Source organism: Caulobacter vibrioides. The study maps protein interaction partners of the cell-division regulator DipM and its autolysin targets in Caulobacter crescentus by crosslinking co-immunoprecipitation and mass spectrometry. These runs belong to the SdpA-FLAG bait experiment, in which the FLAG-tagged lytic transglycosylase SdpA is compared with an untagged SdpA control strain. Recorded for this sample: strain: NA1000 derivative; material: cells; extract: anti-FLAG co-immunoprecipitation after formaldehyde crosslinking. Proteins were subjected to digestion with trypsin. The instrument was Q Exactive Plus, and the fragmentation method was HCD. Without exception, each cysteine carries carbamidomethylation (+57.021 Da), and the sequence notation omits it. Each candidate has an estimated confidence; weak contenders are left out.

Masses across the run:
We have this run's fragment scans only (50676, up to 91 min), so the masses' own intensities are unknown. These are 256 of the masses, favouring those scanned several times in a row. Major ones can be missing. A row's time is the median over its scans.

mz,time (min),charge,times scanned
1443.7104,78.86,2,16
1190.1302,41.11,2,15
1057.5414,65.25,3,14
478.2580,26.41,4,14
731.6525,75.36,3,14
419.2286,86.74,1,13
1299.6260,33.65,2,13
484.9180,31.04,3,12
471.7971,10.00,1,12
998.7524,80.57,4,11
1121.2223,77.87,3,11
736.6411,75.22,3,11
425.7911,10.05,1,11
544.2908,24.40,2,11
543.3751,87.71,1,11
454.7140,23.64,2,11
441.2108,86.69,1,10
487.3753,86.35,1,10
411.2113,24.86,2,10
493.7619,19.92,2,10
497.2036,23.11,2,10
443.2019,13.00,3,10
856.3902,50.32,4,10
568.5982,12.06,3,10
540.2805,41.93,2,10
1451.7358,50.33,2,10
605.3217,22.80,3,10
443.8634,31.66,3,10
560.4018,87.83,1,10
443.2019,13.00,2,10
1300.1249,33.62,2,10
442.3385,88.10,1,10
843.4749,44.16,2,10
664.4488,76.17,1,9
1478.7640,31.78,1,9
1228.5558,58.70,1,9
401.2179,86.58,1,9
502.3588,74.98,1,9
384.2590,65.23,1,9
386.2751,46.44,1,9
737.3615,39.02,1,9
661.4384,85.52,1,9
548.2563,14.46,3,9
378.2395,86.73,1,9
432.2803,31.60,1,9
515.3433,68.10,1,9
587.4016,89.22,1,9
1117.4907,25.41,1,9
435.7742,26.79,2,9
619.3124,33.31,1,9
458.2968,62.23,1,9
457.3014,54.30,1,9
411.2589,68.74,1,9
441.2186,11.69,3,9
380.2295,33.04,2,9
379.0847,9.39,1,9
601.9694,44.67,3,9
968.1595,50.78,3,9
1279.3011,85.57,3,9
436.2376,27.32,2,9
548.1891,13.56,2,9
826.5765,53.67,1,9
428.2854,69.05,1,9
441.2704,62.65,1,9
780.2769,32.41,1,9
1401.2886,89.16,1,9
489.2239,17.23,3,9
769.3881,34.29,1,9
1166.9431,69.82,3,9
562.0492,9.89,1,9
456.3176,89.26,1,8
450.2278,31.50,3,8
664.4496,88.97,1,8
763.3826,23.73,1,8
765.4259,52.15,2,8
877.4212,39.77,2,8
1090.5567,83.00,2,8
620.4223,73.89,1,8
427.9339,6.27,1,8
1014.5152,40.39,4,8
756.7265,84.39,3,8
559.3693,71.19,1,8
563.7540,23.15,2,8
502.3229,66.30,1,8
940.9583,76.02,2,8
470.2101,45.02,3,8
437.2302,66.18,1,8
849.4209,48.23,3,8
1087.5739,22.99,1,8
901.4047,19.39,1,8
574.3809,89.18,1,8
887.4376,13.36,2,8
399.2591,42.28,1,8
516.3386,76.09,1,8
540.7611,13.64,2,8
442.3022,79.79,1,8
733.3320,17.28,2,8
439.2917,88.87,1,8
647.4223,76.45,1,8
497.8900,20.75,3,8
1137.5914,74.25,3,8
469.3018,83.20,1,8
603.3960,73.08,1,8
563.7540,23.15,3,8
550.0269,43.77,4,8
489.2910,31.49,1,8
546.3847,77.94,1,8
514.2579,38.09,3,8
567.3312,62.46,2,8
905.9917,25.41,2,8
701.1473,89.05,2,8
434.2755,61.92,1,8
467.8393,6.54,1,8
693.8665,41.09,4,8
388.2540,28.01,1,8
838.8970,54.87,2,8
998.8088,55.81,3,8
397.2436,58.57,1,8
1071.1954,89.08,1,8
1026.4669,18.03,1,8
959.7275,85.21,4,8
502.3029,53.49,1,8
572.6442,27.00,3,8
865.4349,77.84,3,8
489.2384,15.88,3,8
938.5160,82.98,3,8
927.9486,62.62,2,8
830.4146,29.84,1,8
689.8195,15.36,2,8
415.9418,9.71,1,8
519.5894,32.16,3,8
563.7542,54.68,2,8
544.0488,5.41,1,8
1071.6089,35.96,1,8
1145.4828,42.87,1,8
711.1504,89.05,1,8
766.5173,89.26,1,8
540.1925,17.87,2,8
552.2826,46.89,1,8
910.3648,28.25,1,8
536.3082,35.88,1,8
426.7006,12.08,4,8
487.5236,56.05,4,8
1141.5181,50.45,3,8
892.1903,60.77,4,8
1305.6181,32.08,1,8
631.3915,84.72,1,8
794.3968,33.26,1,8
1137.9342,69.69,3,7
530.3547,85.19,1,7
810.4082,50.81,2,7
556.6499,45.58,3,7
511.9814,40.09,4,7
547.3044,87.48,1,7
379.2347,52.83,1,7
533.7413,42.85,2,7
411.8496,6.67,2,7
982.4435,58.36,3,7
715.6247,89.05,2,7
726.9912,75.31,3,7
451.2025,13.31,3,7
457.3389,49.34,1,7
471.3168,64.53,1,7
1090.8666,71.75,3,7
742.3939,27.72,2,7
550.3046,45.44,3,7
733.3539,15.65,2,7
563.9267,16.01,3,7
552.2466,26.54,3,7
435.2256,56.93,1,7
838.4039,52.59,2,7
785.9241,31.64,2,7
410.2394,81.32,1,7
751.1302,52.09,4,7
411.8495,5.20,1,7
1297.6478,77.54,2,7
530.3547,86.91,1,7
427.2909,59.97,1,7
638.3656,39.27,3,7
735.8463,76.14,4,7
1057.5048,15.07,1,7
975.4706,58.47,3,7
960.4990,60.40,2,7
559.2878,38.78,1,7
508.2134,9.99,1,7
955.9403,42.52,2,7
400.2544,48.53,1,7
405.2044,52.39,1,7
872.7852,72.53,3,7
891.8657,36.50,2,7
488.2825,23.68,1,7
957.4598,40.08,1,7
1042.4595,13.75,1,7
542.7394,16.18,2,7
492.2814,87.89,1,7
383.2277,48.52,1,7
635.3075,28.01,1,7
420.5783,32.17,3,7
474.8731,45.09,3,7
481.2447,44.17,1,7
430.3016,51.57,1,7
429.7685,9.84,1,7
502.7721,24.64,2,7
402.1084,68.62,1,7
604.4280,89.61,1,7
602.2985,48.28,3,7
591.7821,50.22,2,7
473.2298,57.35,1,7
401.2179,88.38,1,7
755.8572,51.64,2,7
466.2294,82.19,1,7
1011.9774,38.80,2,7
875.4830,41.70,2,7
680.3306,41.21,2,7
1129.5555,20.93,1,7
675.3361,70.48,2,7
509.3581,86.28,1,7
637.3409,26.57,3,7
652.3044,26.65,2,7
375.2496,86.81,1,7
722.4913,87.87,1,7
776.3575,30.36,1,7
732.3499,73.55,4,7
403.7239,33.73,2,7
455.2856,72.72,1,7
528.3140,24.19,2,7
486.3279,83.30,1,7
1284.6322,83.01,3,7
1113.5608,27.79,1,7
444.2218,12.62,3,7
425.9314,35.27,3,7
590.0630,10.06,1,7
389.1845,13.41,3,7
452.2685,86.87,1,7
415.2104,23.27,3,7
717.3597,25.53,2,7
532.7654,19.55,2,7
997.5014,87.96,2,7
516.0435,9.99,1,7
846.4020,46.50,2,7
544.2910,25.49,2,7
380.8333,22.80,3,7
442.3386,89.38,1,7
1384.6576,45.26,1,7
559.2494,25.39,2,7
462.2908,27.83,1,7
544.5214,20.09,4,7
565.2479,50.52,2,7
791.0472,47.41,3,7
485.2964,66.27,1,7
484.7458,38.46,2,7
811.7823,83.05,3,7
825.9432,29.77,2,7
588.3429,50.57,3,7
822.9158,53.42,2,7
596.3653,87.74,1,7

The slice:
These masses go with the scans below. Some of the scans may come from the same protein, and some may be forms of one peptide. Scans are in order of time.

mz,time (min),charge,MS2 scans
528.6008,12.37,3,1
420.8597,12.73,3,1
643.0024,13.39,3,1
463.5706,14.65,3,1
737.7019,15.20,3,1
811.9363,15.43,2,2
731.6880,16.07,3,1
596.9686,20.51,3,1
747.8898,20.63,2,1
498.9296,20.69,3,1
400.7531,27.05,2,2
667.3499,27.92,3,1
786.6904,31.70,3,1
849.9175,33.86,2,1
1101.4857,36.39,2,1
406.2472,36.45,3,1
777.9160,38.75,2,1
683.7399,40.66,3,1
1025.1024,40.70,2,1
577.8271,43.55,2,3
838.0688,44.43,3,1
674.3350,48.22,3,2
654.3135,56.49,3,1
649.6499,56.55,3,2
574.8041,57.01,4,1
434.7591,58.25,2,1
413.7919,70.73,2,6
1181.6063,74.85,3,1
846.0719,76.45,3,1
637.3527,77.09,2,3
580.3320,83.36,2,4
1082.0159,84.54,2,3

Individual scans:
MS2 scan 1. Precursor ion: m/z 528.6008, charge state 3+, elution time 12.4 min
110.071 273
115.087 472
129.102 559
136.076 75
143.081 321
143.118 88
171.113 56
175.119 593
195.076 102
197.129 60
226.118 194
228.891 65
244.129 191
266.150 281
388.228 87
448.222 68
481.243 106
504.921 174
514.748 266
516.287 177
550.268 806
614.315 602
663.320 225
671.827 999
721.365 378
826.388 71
Fragment assignments: y1 +R (175.119), y8(2+) (514.748), y9(2+) +A (550.268), y10(2+) +K (614.315), y11(2+) +D (671.827), y11(3+) (448.222), y12(2+) +V (721.365), y12(3+) (481.243), y13(3+) +A (504.921), b2 +AA (143.081), y5-17 (663.320), y6-17 (826.388), a2 (115.087), internal AV-28 (143.118), internal AV (171.113), internal DK (244.129), imm Y (136.076)
Sequence: AAVDKAGQYAYRDR (0.90)

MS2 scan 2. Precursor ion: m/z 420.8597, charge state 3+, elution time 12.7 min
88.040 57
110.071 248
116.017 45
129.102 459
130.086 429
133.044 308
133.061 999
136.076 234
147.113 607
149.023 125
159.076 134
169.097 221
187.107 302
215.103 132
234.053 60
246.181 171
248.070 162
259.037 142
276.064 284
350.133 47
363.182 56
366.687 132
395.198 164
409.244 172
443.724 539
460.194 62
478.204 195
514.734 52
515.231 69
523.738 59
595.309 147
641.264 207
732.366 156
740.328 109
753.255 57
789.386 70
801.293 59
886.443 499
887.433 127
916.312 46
Fragment assignments: y1 +K (147.113), y2 +V (246.181), y3 +Y (409.244), y5 +AD (595.309), y6 +H (732.366), y6(2+) (366.687), y7 +G (789.386), y7(2+) (395.198), y8 +P (886.443), y8(2+) (443.724), y9(2+) +C (523.738), b2 +VD (215.103), y1-18 (129.102), y1-17 (130.086), y9-18(2+) (514.734), y9-17(2+) (515.231), a2 (187.107), internal DC-28 (248.070), internal DC (276.064), internal ADY (350.133), internal PGHAD (478.204), internal PGHADY (641.264), imm D (88.040), imm H (110.071), imm C(cam) (133.044), imm Y (136.076)
Sequence: VDCPGHADYVK (0.99)

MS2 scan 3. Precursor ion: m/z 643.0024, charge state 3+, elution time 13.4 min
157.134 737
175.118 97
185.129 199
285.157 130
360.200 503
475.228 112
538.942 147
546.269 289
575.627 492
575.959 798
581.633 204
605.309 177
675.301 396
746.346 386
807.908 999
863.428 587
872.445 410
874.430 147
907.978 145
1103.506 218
Fragment assignments: y1 +R (175.118), y3 +AN (360.200), y4 +D (475.228), y5 +A (546.269), y6 +E (675.301), y7 +A (746.346), y8 +K (874.430), y10 +ND (1103.506), y16(2+) (807.908), y16(3+) (538.942), y17(3+) +Q (581.633), y18(3+) +A (605.309), b2 +LA (185.129), y17-17(2+) (863.428), a2 (157.134), internal GGGL (285.157)
Sequence: LAQGGGLKVNDKAEADANR (0.99)

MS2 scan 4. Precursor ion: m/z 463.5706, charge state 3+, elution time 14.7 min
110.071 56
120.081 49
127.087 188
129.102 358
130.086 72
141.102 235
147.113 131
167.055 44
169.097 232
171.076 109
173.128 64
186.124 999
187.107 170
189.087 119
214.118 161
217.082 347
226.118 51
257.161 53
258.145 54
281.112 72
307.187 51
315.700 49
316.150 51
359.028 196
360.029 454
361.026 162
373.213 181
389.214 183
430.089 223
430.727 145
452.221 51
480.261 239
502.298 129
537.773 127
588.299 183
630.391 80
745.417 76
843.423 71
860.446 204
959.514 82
Fragment assignments: y1 +K (147.113), y3 +NQ (389.214), y4 +I (502.298), y5 +K (630.391), y5(2+) (315.700), y6 +D (745.417), y6(2+) (373.213), y7 +D (860.446), y7(2+) (430.727), y8 +V (959.514), y8(2+) (480.261), y9(2+) +D (537.773), y10(2+) +T (588.299), b2 +NV (214.118), y1-18 (129.102), y1-17 (130.086), y2-18 (257.161), y2-17 (258.145), y5-17(2+) (307.187), y7-17 (843.423), a2 (186.124), internal TD-28 (189.087), internal TD (217.082), internal VTD (316.150)
Sequence: NVTDVDDKINQK (0.99)

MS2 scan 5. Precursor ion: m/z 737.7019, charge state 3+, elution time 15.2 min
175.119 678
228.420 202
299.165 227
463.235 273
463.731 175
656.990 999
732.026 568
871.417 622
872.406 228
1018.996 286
Fragment assignments: y1 +R (175.119), y4(2+) +RHE (299.165), y7(2+) +AQE (463.235), y15(2+) (871.417), y17(3+) +AR (656.990), b18(2+) (1018.996), p-17(3+) (732.026)
Sequence: LEARPTATMSVEAQERHER (0.60); or something else (0.40)

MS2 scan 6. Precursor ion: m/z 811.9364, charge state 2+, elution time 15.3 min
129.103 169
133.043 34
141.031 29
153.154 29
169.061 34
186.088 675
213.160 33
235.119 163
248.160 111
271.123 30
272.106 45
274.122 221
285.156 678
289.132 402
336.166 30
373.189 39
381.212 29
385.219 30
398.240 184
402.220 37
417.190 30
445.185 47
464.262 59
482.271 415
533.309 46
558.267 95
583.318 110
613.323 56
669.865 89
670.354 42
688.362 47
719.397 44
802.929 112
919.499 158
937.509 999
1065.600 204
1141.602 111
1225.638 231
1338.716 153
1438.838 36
Fragment assignments: y2 +TK (248.160), y3 +H (385.219), y4 +P (482.271), y5 +T (583.318), y9 (937.509), y10 +K (1065.600), y10(2+) (533.309), y11 +C (1225.638), y11(2+) (613.323), y12 +L (1338.716), y12(2+) (669.865), y13(2+) +V (719.397), b2 +GQ (186.088), b3 +V (285.156), b4 +L (398.240), b5 +C (558.267), b11 (1141.602), b13(2+) +PH (688.362), y1-18 (129.103), y4-18 (464.262), y9-18 (919.499), b2-17 (169.061), b4-17 (381.212), p-18(2+) (802.929), internal VL (213.160), internal PH (235.119), internal LC (274.122), internal CK (289.132), internal TPH (336.166), internal VLC (373.189), internal LCK (402.220), imm C(cam) (133.043)
Sequence: GQVLCKPGSITPHTK (0.99)

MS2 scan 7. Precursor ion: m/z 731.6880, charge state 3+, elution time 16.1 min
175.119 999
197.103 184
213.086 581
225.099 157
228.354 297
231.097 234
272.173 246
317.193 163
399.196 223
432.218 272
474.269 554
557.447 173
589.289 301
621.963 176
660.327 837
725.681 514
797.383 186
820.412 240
Fragment assignments: y1 +R (175.119), y4 +LAD (474.269), y5 +D (589.289), y6 +A (660.327), y7 +H (797.383), y7(2+) (399.196), y14(2+) (820.412), y16(3+) +SH (621.963), b2 +ET (231.097), b2-18 (213.086), p-18(3+) (725.681), internal SH-28 (197.103), internal SH (225.099)
Sequence: ETVSHLQKETENHADLADR (0.90)

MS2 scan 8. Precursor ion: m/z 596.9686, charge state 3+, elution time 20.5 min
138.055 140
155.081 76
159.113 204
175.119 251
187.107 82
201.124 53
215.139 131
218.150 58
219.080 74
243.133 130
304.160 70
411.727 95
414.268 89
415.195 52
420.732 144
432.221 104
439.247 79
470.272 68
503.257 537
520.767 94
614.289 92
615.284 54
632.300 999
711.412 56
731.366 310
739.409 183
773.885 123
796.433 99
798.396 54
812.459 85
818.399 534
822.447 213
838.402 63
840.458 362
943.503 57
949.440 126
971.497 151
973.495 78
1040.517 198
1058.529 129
Fragment assignments: y1 +R (175.119), y2 +E (304.160), y3 +Q (432.221), y4 +A (503.257), y5 +E (632.300), y6 +V (731.366), y7 +S (818.399), y8 +M (949.440), y14(2+) (773.885), y15(2+) +E (838.402), b2 +LE (243.133), b4 +AR (470.272), b7 +PTA (739.409), b8 +T (840.458), b8(2+) (420.732), b9 +M (971.497), b10 +S (1058.529), y3-17 (415.195), y5-18 (614.289), b8-18 (822.447), b8-18(2+) (411.727), b10-18 (1040.517), b10-18(2+) (520.767), a2 (215.139), a7 (711.412), a8 (812.459), a9 (943.503), internal SV-28 (159.113), internal SV (187.107), internal MS (219.080)
Sequence: LEARPTATMSVEAQER (0.99)

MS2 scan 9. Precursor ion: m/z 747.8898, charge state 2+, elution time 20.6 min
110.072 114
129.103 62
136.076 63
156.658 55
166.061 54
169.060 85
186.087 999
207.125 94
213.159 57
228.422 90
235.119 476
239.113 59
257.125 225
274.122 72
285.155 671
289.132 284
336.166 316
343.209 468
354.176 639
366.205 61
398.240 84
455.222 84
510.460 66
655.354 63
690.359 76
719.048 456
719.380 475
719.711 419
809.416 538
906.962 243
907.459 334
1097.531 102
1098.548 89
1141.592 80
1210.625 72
Against scan 6, this peptide measures about 128.09 Da lighter. The peaks in common include that scan's b2, b3, b4 and b11. Shifted by that mass: that scan's y3 to 257.125 (y2 here), y4 to 354.176 (y3 here), y5 to 455.222 (y4 here), y9 to 809.416 (y8 here), y11 to 1097.531 (y10 here).
Fragment assignments: y2 +HT (257.125), y3 +P (354.176), y4 +T (455.222), y8 (809.416), y10 +CK (1097.531), y11 +L (1210.625), y13(2+) +QV (719.380), b2 +GQ (186.087), b3 +V (285.155), b4 +L (398.240), b11 (1141.592), y2-18 (239.113), y3-18 (336.166), b2-17 (169.060), internal PH-28 (207.125), internal VL (213.159), internal PH (235.119), internal LC (274.122), internal CK (289.132), imm H (110.072)
Sequence: GQVLCKPGSITPHT (0.99)

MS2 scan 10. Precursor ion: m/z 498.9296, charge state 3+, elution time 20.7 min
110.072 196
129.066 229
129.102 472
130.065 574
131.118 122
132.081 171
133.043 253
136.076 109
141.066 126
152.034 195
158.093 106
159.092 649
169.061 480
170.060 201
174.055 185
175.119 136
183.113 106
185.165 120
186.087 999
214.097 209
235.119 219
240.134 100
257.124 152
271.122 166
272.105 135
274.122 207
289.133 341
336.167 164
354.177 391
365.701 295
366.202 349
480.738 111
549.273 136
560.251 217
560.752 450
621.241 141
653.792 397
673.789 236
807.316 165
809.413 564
Same neutral mass as scan 9, in a different charge state and at about the same time. Shared peaks include that scan's b2, y2, y3 and y8.
Fragment assignments: y2 +HT (257.124), y2(2+) (129.066), y3 +P (354.177), y8 (809.413), y10(2+) +CK (549.273), b2 +GQ (186.087), y3-18 (336.167), b2-17 (169.061), a2 (158.093), imm H (110.072), imm C(cam) (133.043)
Sequence: GQVLCKPGSITPHT (0.85); or something else (0.15)

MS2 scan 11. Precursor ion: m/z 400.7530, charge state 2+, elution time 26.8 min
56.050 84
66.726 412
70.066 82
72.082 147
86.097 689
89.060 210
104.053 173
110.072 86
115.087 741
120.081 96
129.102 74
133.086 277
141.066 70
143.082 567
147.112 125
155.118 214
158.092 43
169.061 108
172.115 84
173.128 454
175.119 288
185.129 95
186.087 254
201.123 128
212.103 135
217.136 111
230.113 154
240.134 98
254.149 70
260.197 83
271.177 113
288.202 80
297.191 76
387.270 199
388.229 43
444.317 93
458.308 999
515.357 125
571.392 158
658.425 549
Fragment assignments: y1 +R (175.119), y2 +L (288.202), y3 +V (387.270), y4 +A (458.308), y5 +I (571.392), y6 +S (658.425), b2 +AA (143.082), b3 +S (230.113), y1-17 (158.092), y2-17 (271.177), b3-18 (212.103), a2 (115.087), internal SI-28 (173.128), internal IA (185.129), internal SI (201.123), imm V (72.082), imm L/I (86.097)
Sequence: AASIAVLR (0.99)

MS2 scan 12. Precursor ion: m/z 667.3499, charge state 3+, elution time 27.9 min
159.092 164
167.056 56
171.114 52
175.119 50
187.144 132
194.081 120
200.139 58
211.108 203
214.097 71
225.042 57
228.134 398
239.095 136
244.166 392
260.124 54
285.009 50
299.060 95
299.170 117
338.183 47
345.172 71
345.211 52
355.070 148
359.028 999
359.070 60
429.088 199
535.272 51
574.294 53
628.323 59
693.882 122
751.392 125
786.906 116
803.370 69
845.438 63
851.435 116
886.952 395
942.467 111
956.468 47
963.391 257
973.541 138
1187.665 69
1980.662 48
Fragment assignments: y2 +PK (244.166), y3 +T (345.211), y9 (845.438), y10 +K (973.541), y12 +TI (1187.665), y14(2+) +AQ (693.882), y15(2+) +D (751.392), y16(2+) +A (786.906), y17(2+) +E (851.435), y18(2+) +A (886.952), b2 +VQ (228.134), b3 +A (299.170), y19-17(2+) (942.467), b2-17 (211.108), a2 (200.139)
Sequence: VQAEADAQTIKDAAAATTPK (0.99)

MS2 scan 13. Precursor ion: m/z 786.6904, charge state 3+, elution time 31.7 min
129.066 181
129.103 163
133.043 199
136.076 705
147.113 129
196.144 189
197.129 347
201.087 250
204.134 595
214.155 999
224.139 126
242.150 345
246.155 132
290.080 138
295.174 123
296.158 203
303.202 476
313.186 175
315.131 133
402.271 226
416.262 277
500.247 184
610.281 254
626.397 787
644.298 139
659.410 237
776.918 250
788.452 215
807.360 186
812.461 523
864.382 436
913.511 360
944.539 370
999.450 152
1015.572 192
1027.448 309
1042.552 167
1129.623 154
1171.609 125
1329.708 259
Fragment assignments: y2 +AR (246.155), y4 +GL (416.262), y6 +PI (626.397), y8 +GE (812.461), y9 +T (913.511), y10 +E (1042.552), b4 (500.247), b6 +GS (644.298), b7 +Y (807.360), b8 +G (864.382), b9 +Y (1027.448), a9 (999.450), imm C(cam) (133.043), imm Y (136.076)
Sequence: RVEDGSYGYCEETGEPIGLAR (0.99)
Probably co-isolated: QIAENAGVEGSIVVGK/2 at m/z 785.92, with y1 (147.113), y2 (204.134), b2 (242.150), y3 (303.202), b3 (313.186), y4 (402.271), y7 (659.410), y8 (788.452), y10 (944.539), y11 (1015.572), y12 (1129.623)

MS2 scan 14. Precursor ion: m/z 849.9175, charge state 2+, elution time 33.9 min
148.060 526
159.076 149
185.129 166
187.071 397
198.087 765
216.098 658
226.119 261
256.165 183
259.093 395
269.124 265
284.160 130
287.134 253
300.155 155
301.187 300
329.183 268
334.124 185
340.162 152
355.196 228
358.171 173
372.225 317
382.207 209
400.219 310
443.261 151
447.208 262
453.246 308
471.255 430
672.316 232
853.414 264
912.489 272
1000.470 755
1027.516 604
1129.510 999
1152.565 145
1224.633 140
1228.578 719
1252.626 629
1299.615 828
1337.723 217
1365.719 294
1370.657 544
Fragment assignments: y1 +E (148.060), y3 +GE (334.124), y4 +I (447.208), y6 +PQ (672.316), y9 +GRD (1000.470), y10 +E (1129.510), y11 +V (1228.578), y12 +A (1299.615), y13 +A (1370.657), b3 +GSA (216.098), b4 +L (329.183), b5 +A (400.219), b6 +A (471.255), b10 (912.489), b11 +D (1027.516), b13 +PQ (1252.626), b14 +I (1365.719), y2-18 (259.093), b3-18 (198.087), b5-18 (382.207), b6-18 (453.246), a4 (301.187), a5 (372.225), a6 (443.261), a13 (1224.633), a14 (1337.723), internal SA (159.076), internal AL (185.129), internal EG (187.071), internal PQ (226.119), internal ALA (256.165), internal AVE (300.155)
Sequence: GSALAAVEGRDPQIGEE (0.99)

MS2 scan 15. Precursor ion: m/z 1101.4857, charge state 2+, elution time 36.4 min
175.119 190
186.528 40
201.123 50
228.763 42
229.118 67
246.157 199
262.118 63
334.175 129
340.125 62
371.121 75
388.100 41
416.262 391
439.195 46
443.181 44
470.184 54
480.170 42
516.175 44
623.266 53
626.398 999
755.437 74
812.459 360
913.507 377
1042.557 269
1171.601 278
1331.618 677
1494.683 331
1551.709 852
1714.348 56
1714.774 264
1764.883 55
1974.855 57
Against scan 13, this peptide measures about 156.09 Da lighter. The peaks in common include that scan's y2, y4, y6, y8, y9 and y10.
Fragment assignments: y1 +R (175.119), y2 +A (246.157), y4 +GL (416.262), y6 +PI (626.398), y7 +E (755.437), y8 +G (812.459), y9 +T (913.507), y10 +E (1042.557), y11 +E (1171.601), y12 +C (1331.618), y13 +Y (1494.683), y14 +G (1551.709), y15 +Y (1714.774), b2 +VE (229.118), b5-18 (470.184), a2 (201.123)
Sequence: VEDGSYGYCEETGEPIGLAR (0.99)

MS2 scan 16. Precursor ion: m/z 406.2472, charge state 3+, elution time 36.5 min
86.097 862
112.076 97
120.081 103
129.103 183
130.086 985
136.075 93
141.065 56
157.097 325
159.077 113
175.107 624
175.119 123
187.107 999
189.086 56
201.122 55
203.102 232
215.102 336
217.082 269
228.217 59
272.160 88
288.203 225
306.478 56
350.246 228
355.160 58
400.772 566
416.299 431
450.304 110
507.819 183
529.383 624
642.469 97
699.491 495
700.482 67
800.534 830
Fragment assignments: y1 +R (175.119), y2 +L (288.203), y3 +K (416.299), y4 +I (529.383), y5 +I (642.469), y6 +G (699.491), y6(2+) (350.246), y7 +T (800.534), y7(2+) (400.772), y8(2+) +V (450.304), y9(2+) +D (507.819), b2 +TT (203.102), a2 (175.107), internal TG-18 (141.065), internal TG (159.077), internal DV-28 (187.107), internal TD-28 (189.086), internal VT (201.122), internal DV (215.102), internal TD (217.082), internal TGI (272.160), imm L/I (86.097)
Sequence: TTDVTGIIKLR (0.99)

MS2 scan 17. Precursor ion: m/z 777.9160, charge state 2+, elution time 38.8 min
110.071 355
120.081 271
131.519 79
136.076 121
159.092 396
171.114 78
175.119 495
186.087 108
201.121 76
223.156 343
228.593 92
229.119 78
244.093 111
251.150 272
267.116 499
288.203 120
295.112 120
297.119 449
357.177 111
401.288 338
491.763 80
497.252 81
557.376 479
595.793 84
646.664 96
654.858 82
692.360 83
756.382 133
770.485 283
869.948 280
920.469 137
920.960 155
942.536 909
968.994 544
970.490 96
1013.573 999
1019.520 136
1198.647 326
Fragment assignments: y1 +R (175.119), y2 +L (288.203), y3 +L (401.288), y5 +GV (557.376), y7 +NV (770.485), y9 +GD (942.536), y10 +A (1013.573), y12 +GQ (1198.647), b2 +LD (229.119), b3 +Q (357.177), y13-18(2+) (654.858), a2 (201.121), internal QG (186.087), internal DQ (244.093)
Sequence: LDQGQAGDNVGVLLR (0.99)

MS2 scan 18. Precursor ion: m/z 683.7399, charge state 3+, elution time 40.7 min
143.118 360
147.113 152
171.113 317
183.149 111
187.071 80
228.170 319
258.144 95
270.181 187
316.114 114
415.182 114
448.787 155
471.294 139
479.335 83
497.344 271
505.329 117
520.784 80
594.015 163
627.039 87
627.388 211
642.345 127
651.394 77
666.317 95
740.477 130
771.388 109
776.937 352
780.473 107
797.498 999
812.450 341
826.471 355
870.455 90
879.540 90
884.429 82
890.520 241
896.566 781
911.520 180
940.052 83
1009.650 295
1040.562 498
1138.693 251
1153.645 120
Fragment assignments: y1 +K (147.113), y4 +PVQ (471.294), y5 +R (627.388), y6 +I (740.477), y7 +G (797.498), y8 +V (896.566), y8(2+) (448.787), y9 +I (1009.650), y9(2+) (505.329), y10 +E (1138.693), y14(2+) (776.937), y15(2+) +V (826.471), y16(2+) +K (890.520), y16(3+) (594.015), y17(2+) +V (940.052), y17(3+) (627.039), b2 +GI (171.113), b3 +V (270.181), b5 +KV (497.344), b8 +GEE (812.450), b9 +V (911.520), b10 +E (1040.562), b10(2+) (520.784), b11 +I (1153.645), y2-17 (258.144), y7-17 (780.473), y8-17 (879.540), b5-18 (479.335), a2 (143.118), internal GE (187.071), internal VK (228.170), internal GEE (316.114), internal VGEE (415.182)
Sequence: GIVKVGEEVEIVGIRPVQK (0.99)

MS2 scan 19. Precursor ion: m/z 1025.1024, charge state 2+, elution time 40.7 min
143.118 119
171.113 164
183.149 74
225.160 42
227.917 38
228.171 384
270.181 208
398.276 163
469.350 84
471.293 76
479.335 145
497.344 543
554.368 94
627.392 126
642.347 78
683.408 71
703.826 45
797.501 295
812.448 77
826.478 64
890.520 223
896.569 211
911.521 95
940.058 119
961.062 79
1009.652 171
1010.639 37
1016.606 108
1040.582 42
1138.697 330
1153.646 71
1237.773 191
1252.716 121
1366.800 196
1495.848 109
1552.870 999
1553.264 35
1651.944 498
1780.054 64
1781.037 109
Same neutral mass as scan 18, in a different charge state and at about the same time. Recurring here: scan 18's y5, y7, y8, y9, y10, y15(2+), y16(2+) and y17(2+).
Fragment assignments: y4 (471.293), y5 +R (627.392), y7 +GI (797.501), y8 +V (896.569), y9 +I (1009.652), y10 +E (1138.697), y11 +V (1237.773), y12 +E (1366.800), y13 +E (1495.848), y14 +G (1552.870), y15 +V (1651.944), y15(2+) (826.478), y16 +K (1780.054), y16(2+) (890.520), y17(2+) +V (940.058), b2 +GI (171.113), b3 +V (270.181), b4 +K (398.276), b5 +V (497.344), b6 +G (554.368), b7 +E (683.408), b8 +E (812.448), b9 +V (911.521), b11 +EI (1153.646), b12 +V (1252.716), b5-18 (479.335), a2 (143.118), a5 (469.350), p-17(2+) (1016.606), internal VK (228.171)
Sequence: GIVKVGEEVEIVGIRPVQK (0.90)

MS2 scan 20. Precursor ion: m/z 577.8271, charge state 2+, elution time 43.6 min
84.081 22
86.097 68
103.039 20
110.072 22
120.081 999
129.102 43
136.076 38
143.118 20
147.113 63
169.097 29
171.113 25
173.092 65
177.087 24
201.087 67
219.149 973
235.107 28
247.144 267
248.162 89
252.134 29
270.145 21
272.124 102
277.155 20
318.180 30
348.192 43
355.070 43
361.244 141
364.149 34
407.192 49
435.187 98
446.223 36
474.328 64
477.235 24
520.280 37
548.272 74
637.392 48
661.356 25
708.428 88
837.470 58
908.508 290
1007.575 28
Fragment assignments: y1 +K (147.113), y2 +T (248.162), y3 +L (361.244), y4 +I (474.328), y5 +Y (637.392), y6 +A (708.428), y7 +E (837.470), y8 +A (908.508), y9 +V (1007.575), b2 +FV (247.144), b3 +A (318.180), y1-18 (129.102), a2 (219.149), internal VA-28 (143.118), internal VA (171.113), internal AE-28 (173.092), internal AE (201.087), internal AY (235.107), internal AEA (272.124), internal YI (277.155), internal AYI (348.192), internal EAY (364.149), internal AEAY (435.187), internal EAYI (477.235), imm K-17 (84.081), imm L/I (86.097), imm F (120.081), imm Y (136.076)
Sequence: FVAEAYILTK (0.99)

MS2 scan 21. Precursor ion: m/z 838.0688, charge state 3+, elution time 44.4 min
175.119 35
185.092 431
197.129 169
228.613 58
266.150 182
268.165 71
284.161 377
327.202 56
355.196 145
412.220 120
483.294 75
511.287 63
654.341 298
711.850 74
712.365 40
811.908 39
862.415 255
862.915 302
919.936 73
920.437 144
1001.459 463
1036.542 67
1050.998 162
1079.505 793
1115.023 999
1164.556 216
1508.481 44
Fragment assignments: y1 +R (175.119), y9 (1036.542), y11(2+) +RD (654.341), y12(2+) +D (711.850), y15(2+) +TAE (862.415), y16(2+) +D (919.936), y17(2+) +Y (1001.459), y18(2+) +V (1050.998), y19(2+) +G (1079.505), y20(2+) +A (1115.023), y21(2+) +V (1164.556), b2 +SP (185.092), b3 +V (284.161), b4 +A (355.196), b5 +G (412.220), b6 +V (511.287), b3-18 (266.150), a4 (327.202), a6 (483.294), internal PV (197.129), internal PVA (268.165), y15(2+) iso1 (862.915), y16(2+) iso1 (920.437)
Sequence: SPVAGVYDTAEDRDSAYEILQGR (0.99)

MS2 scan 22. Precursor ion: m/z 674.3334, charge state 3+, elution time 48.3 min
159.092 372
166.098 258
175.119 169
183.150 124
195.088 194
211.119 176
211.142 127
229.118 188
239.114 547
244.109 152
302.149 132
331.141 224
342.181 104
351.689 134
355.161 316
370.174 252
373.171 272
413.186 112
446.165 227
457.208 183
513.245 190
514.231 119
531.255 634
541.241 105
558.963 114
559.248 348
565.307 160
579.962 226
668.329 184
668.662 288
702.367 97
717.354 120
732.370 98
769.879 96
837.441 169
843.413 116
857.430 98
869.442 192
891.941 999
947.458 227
Fragment assignments: y1 +R (175.119), y6 (857.430), y11(2+) (769.879), y12(2+) +F (843.413), y13(2+) +P (891.941), b2 +HT (239.114), a2 (211.119), p-18(3+) (668.329), p-17(3+) (668.662)
Sequence: HTPFFTNYRPQFYFR (0.90)

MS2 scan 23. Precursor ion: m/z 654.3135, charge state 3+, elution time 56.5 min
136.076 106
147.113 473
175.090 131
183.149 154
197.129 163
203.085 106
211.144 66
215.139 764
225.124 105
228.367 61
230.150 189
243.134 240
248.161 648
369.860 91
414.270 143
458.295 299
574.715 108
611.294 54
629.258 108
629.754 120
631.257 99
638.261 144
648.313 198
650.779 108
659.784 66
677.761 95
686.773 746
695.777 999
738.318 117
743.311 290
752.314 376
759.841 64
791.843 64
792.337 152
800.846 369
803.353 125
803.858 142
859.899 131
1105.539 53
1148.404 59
Fragment assignments: y1 +K (147.113), y2 +T (248.161), y4 +PI (458.295), y13(2+) (759.841), y14(2+) +S (803.353), y15(2+) +L (859.899), y16(3+) +L (611.294), b2 +EL (243.134), y2-18 (230.150), b2-18 (225.124), a2 (215.139), p-18(3+) (648.313), imm Y (136.076), y14(2+) iso1 (803.858)
Sequence: ELLSSYQFPGDDIPITK and a calcium ion in place of two protons (+37.947 Da), position not fixed by the fragments (0.40); or something else (0.60)

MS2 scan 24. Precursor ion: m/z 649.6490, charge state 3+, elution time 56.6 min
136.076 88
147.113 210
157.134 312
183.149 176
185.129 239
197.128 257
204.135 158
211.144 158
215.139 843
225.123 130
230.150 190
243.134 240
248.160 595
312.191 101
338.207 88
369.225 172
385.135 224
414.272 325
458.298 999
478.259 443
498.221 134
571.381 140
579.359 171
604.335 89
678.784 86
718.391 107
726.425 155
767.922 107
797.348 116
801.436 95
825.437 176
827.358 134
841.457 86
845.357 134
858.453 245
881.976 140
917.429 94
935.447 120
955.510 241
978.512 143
Fragment assignments: y1 +K (147.113), y2 +T (248.160), y4 +PI (458.298), y5 +I (571.381), y7 +DD (801.436), y8 +G (858.453), y9 +P (955.510), y9(2+) (478.259), b7 (845.357), y2-18 (230.150), b7-18 (827.358), internal IP-28 (183.149), internal IT-18 (197.128), internal IP (211.144), internal IT (215.139), internal PIT (312.191), internal PGDD (385.135), internal PGDDI (498.221), imm Y (136.076)
Sequence: ELLSSYQFPGDDIPITK with an aluminium ion in place of three protons (+23.958 Da); the site is not settled (0.90)

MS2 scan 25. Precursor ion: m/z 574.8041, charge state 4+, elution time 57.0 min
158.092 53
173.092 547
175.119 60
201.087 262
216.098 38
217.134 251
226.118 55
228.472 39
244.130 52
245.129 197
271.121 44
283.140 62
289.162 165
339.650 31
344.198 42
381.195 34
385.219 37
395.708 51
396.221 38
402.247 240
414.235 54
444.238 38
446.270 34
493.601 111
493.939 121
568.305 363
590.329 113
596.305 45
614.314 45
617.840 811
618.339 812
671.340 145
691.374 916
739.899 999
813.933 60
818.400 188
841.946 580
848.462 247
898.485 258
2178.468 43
Fragment assignments: y1 +R (175.119), y3 +GG (289.162), y4 +L (402.247), y8 (848.462), y10(2+) +MR (568.305), y11(2+) +V (617.840), y12(2+) +F (691.374), y13(2+) +P (739.899), y13(3+) (493.601), y15(2+) +GF (841.946), y16(2+) +I (898.485), b2 +AE (201.087), b6 (614.314), b7 +G (671.340), b8 +F (818.400), y1-17 (158.092), y4-17 (385.219), b6-18 (596.305), a2 (173.092), internal FP-28 (217.134), internal DK (244.130), internal FP (245.129), internal PFV (344.198), internal GDKI (414.235), y13(3+) iso1 (493.939), y11(2+) iso1 (618.339)
Sequence: AEGDKIGFPFVMRPSYVLGGR (0.99)

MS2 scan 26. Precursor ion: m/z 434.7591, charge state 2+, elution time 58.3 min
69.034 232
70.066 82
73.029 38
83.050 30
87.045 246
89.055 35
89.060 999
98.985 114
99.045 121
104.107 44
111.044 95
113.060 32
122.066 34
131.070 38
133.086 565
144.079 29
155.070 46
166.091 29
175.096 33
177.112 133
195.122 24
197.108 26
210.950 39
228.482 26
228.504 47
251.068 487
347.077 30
Fragment assignments: none made
Sequence: no peptide assigned

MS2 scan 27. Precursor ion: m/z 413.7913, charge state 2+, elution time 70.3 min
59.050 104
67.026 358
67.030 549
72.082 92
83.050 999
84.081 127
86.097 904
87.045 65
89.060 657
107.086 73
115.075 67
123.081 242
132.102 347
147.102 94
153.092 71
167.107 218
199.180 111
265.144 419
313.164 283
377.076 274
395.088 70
Fragment assignments: none made
Sequence: unidentified

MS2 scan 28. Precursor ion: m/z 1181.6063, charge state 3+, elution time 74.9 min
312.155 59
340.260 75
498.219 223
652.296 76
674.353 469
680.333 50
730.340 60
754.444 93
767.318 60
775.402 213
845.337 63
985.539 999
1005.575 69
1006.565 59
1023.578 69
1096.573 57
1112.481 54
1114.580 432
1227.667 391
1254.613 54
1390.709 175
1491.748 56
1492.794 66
Fragment assignments: y6 (674.353), y7 +T (775.402), y9 +PI (985.539), y10 +E (1114.580), y11 +I (1227.667), b3 +IIL (340.260), b7 (754.444), b10 +PAT (1023.578), y10-18 (1096.573), b10-18 (1005.575), b10-17 (1006.565), internal PDV (312.155), internal PDVAD (498.219)
Sequence: IILVNSNPATIMTDPDVADATYIEPITPEMVAK (0.90)

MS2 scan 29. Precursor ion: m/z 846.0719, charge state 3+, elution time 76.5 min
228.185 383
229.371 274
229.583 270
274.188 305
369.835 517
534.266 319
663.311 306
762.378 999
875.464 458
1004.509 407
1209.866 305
Fragment assignments: y2 +VR (274.188), y4 +ME (534.266), y5 +E (663.311), y6 +V (762.378), y7 +L (875.464), y8 +E (1004.509)
Sequence: MNKVDMVDDEELLELVEMEVR (0.90)

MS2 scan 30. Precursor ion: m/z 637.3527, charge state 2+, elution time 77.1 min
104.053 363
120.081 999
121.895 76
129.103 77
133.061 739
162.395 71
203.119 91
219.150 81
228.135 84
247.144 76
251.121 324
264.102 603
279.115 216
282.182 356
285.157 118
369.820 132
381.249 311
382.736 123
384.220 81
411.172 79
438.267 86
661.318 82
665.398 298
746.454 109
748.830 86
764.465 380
Fragment assignments: y1 +N (133.061), y2 +M (264.102), y3 +F (411.172), b2 +QV (228.135), b3 +G (285.157), b4 +V (384.220), b7 +PAL (665.398), b8 +V (764.465), b8-18 (746.454), internal VF-28 (219.150), internal VF (247.144), internal FM-28 (251.121), internal FM (279.115), internal PAL (282.182), internal VPAL (381.249), imm M (104.053), imm F (120.081)
Sequence: QVGVPALVVFMN (0.99)

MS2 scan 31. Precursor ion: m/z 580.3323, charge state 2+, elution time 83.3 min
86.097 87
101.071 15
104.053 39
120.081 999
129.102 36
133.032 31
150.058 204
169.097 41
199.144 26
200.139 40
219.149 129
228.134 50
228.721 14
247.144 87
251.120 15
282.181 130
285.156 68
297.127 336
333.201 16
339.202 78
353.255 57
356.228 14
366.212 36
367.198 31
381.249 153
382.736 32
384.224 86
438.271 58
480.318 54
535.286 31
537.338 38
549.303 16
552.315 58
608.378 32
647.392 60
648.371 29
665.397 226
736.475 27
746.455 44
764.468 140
Against scan 30, the neutral mass is about 114.04 Da lighter. Shared peaks include that scan's b2, b3, b4, b7 and b8. Moved by the same mass: scan 30's y2 to 150.058 (y1 here), y3 to 297.127 (y2 here).
Fragment assignments: y1 +M (150.058), y2 +F (297.127), b2 +QV (228.134), b3 +G (285.156), b4 +V (384.224), b6 +PA (552.315), b7 +L (665.397), b8 +V (764.468), b4-18 (366.212), b4-17 (367.198), b6-17 (535.286), b7-18 (647.392), b7-17 (648.371), b8-18 (746.455), a1 (101.071), a2 (200.139), a4 (356.228), a8 (736.475), internal PA (169.097), internal VV (199.144), internal VF-28 (219.149), internal VF (247.144), internal PAL (282.181), internal VPAL (381.249), internal PALVV (480.318), imm L/I (86.097), imm M (104.053), imm F (120.081)
Sequence: QVGVPALVVFM (0.99)

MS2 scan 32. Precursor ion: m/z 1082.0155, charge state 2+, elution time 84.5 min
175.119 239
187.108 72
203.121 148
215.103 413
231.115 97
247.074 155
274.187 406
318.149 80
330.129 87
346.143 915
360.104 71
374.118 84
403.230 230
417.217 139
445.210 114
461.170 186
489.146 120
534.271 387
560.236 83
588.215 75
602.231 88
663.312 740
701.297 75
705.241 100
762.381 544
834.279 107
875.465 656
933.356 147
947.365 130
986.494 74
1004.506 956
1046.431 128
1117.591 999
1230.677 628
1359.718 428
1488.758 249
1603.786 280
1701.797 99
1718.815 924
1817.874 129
Compared with scan 29, the neutral mass is about 373.18 Da lighter. Recurring here: that scan's y2, y4, y5, y6, y7 and y8.
Fragment assignments: y1 +R (175.119), y2 +V (274.187), y3 +E (403.230), y4 +M (534.271), y5 +E (663.312), y6 +V (762.381), y7 +L (875.465), y8 +E (1004.506), y9 +L (1117.591), y10 +L (1230.677), y11 +E (1359.718), y12 +E (1488.758), y13 +D (1603.786), y14 +D (1718.815), y15 +V (1817.874), b2 +VD (215.103), b3 +M (346.143), b4 +V (445.210), b5 +D (560.236), b8 +DEE (933.356), b9 +L (1046.431), y8-18 (986.494), y14-17 (1701.797), a2 (187.108), a3 (318.149), a4 (417.217), internal MV-28 (203.121), internal MV (231.115), internal DM (247.074), internal VDD (330.129), internal DDE (360.104), internal DEE (374.118), internal DMVD (461.170), internal DDEE (489.146)
Sequence: VDMVDDEELLELVEMEVR (0.99)

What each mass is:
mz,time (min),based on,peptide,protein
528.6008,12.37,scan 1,AAVDKAGQYAYRDR,rplT
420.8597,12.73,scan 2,VDCPGHADYVK,tufA
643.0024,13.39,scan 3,LAQGGGLKVNDKAEADANR,tyrS
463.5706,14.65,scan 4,NVTDVDDKINQK,cysS
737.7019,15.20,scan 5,LEARPTATMSVEAQERHER (uncertain),"dksA, if the peptide is right"
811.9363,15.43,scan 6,GQVLCKPGSITPHTK,tufA
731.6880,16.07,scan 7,ETVSHLQKETENHADLADR,dksA
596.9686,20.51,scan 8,LEARPTATMSVEAQER,dksA
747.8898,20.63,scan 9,GQVLCKPGSITPHT,tufA
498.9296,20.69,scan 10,GQVLCKPGSITPHT,tufA
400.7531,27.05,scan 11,AASIAVLR,carB
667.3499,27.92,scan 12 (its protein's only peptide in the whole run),VQAEADAQTIKDAAAATTPK,Beta-lactamase family protein (A0A0H3CE61) (rests on one peptide)
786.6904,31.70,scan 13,RVEDGSYGYCEETGEPIGLAR,dksA
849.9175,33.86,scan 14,GSALAAVEGRDPQIGEE,tufA
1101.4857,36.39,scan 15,VEDGSYGYCEETGEPIGLAR,dksA
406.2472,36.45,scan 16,TTDVTGIIKLR,tufA
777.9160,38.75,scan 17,LDQGQAGDNVGVLLR,tufA
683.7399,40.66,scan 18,GIVKVGEEVEIVGIRPVQK,tufA
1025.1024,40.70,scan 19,GIVKVGEEVEIVGIRPVQK,tufA
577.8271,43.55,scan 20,FVAEAYILTK,tufA
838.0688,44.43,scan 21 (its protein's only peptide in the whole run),SPVAGVYDTAEDRDSAYEILQGR,HerA helicase-related ATPase (A0A0H3C2P9) (rests on one peptide)
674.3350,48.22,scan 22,HTPFFTNYRPQFYFR,tufA
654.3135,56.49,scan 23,"ELLSSYQFPGDDIPITK, carrying a calcium ion in place of two protons (+37.947 Da) at an undetermined site (only a guess)","tufA, if the peptide is right"
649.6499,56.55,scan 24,ELLSSYQFPGDDIPITK with an aluminium ion in place of three protons (+23.958 Da) (unlocalised),tufA
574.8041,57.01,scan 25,AEGDKIGFPFVMRPSYVLGGR,carB
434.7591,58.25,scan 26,not assigned,-
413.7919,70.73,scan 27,not assigned,-
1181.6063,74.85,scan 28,IILVNSNPATIMTDPDVADATYIEPITPEMVAK,carB
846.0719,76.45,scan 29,MNKVDMVDDEELLELVEMEVR,tufA
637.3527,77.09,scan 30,QVGVPALVVFMN,tufA
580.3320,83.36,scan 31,QVGVPALVVFM,tufA
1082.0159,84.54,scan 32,VDMVDDEELLELVEMEVR,tufA

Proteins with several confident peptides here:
- Scans 2, 6, 9, 10, 14, 16, 17, 18, 19, 20, 22, 24, 29, 30, 31 and 32: 14 peptides of Elongation factor Tu (tufA, Q99QM0). These scans cover residues 80-90, 125-189, 237-255, 268-282, 292-316 and 322-347 of its 396 residues. Scan 23 may belong here too.
- Scans 7, 8, 13 and 15: 4 peptides of RNA polymerase-binding transcription factor DksA (dksA, B8H0C0). These scans cover residues 47-65 and 95-131 of its 142 residues. Scan 5 may belong here too.
- Scans 11, 25 and 28: 3 peptides of Carbamoyl phosphate synthase large chain (carB, Q9A4D6). These scans cover residues 44-76, 266-273 and 715-735 of its 1099 residues.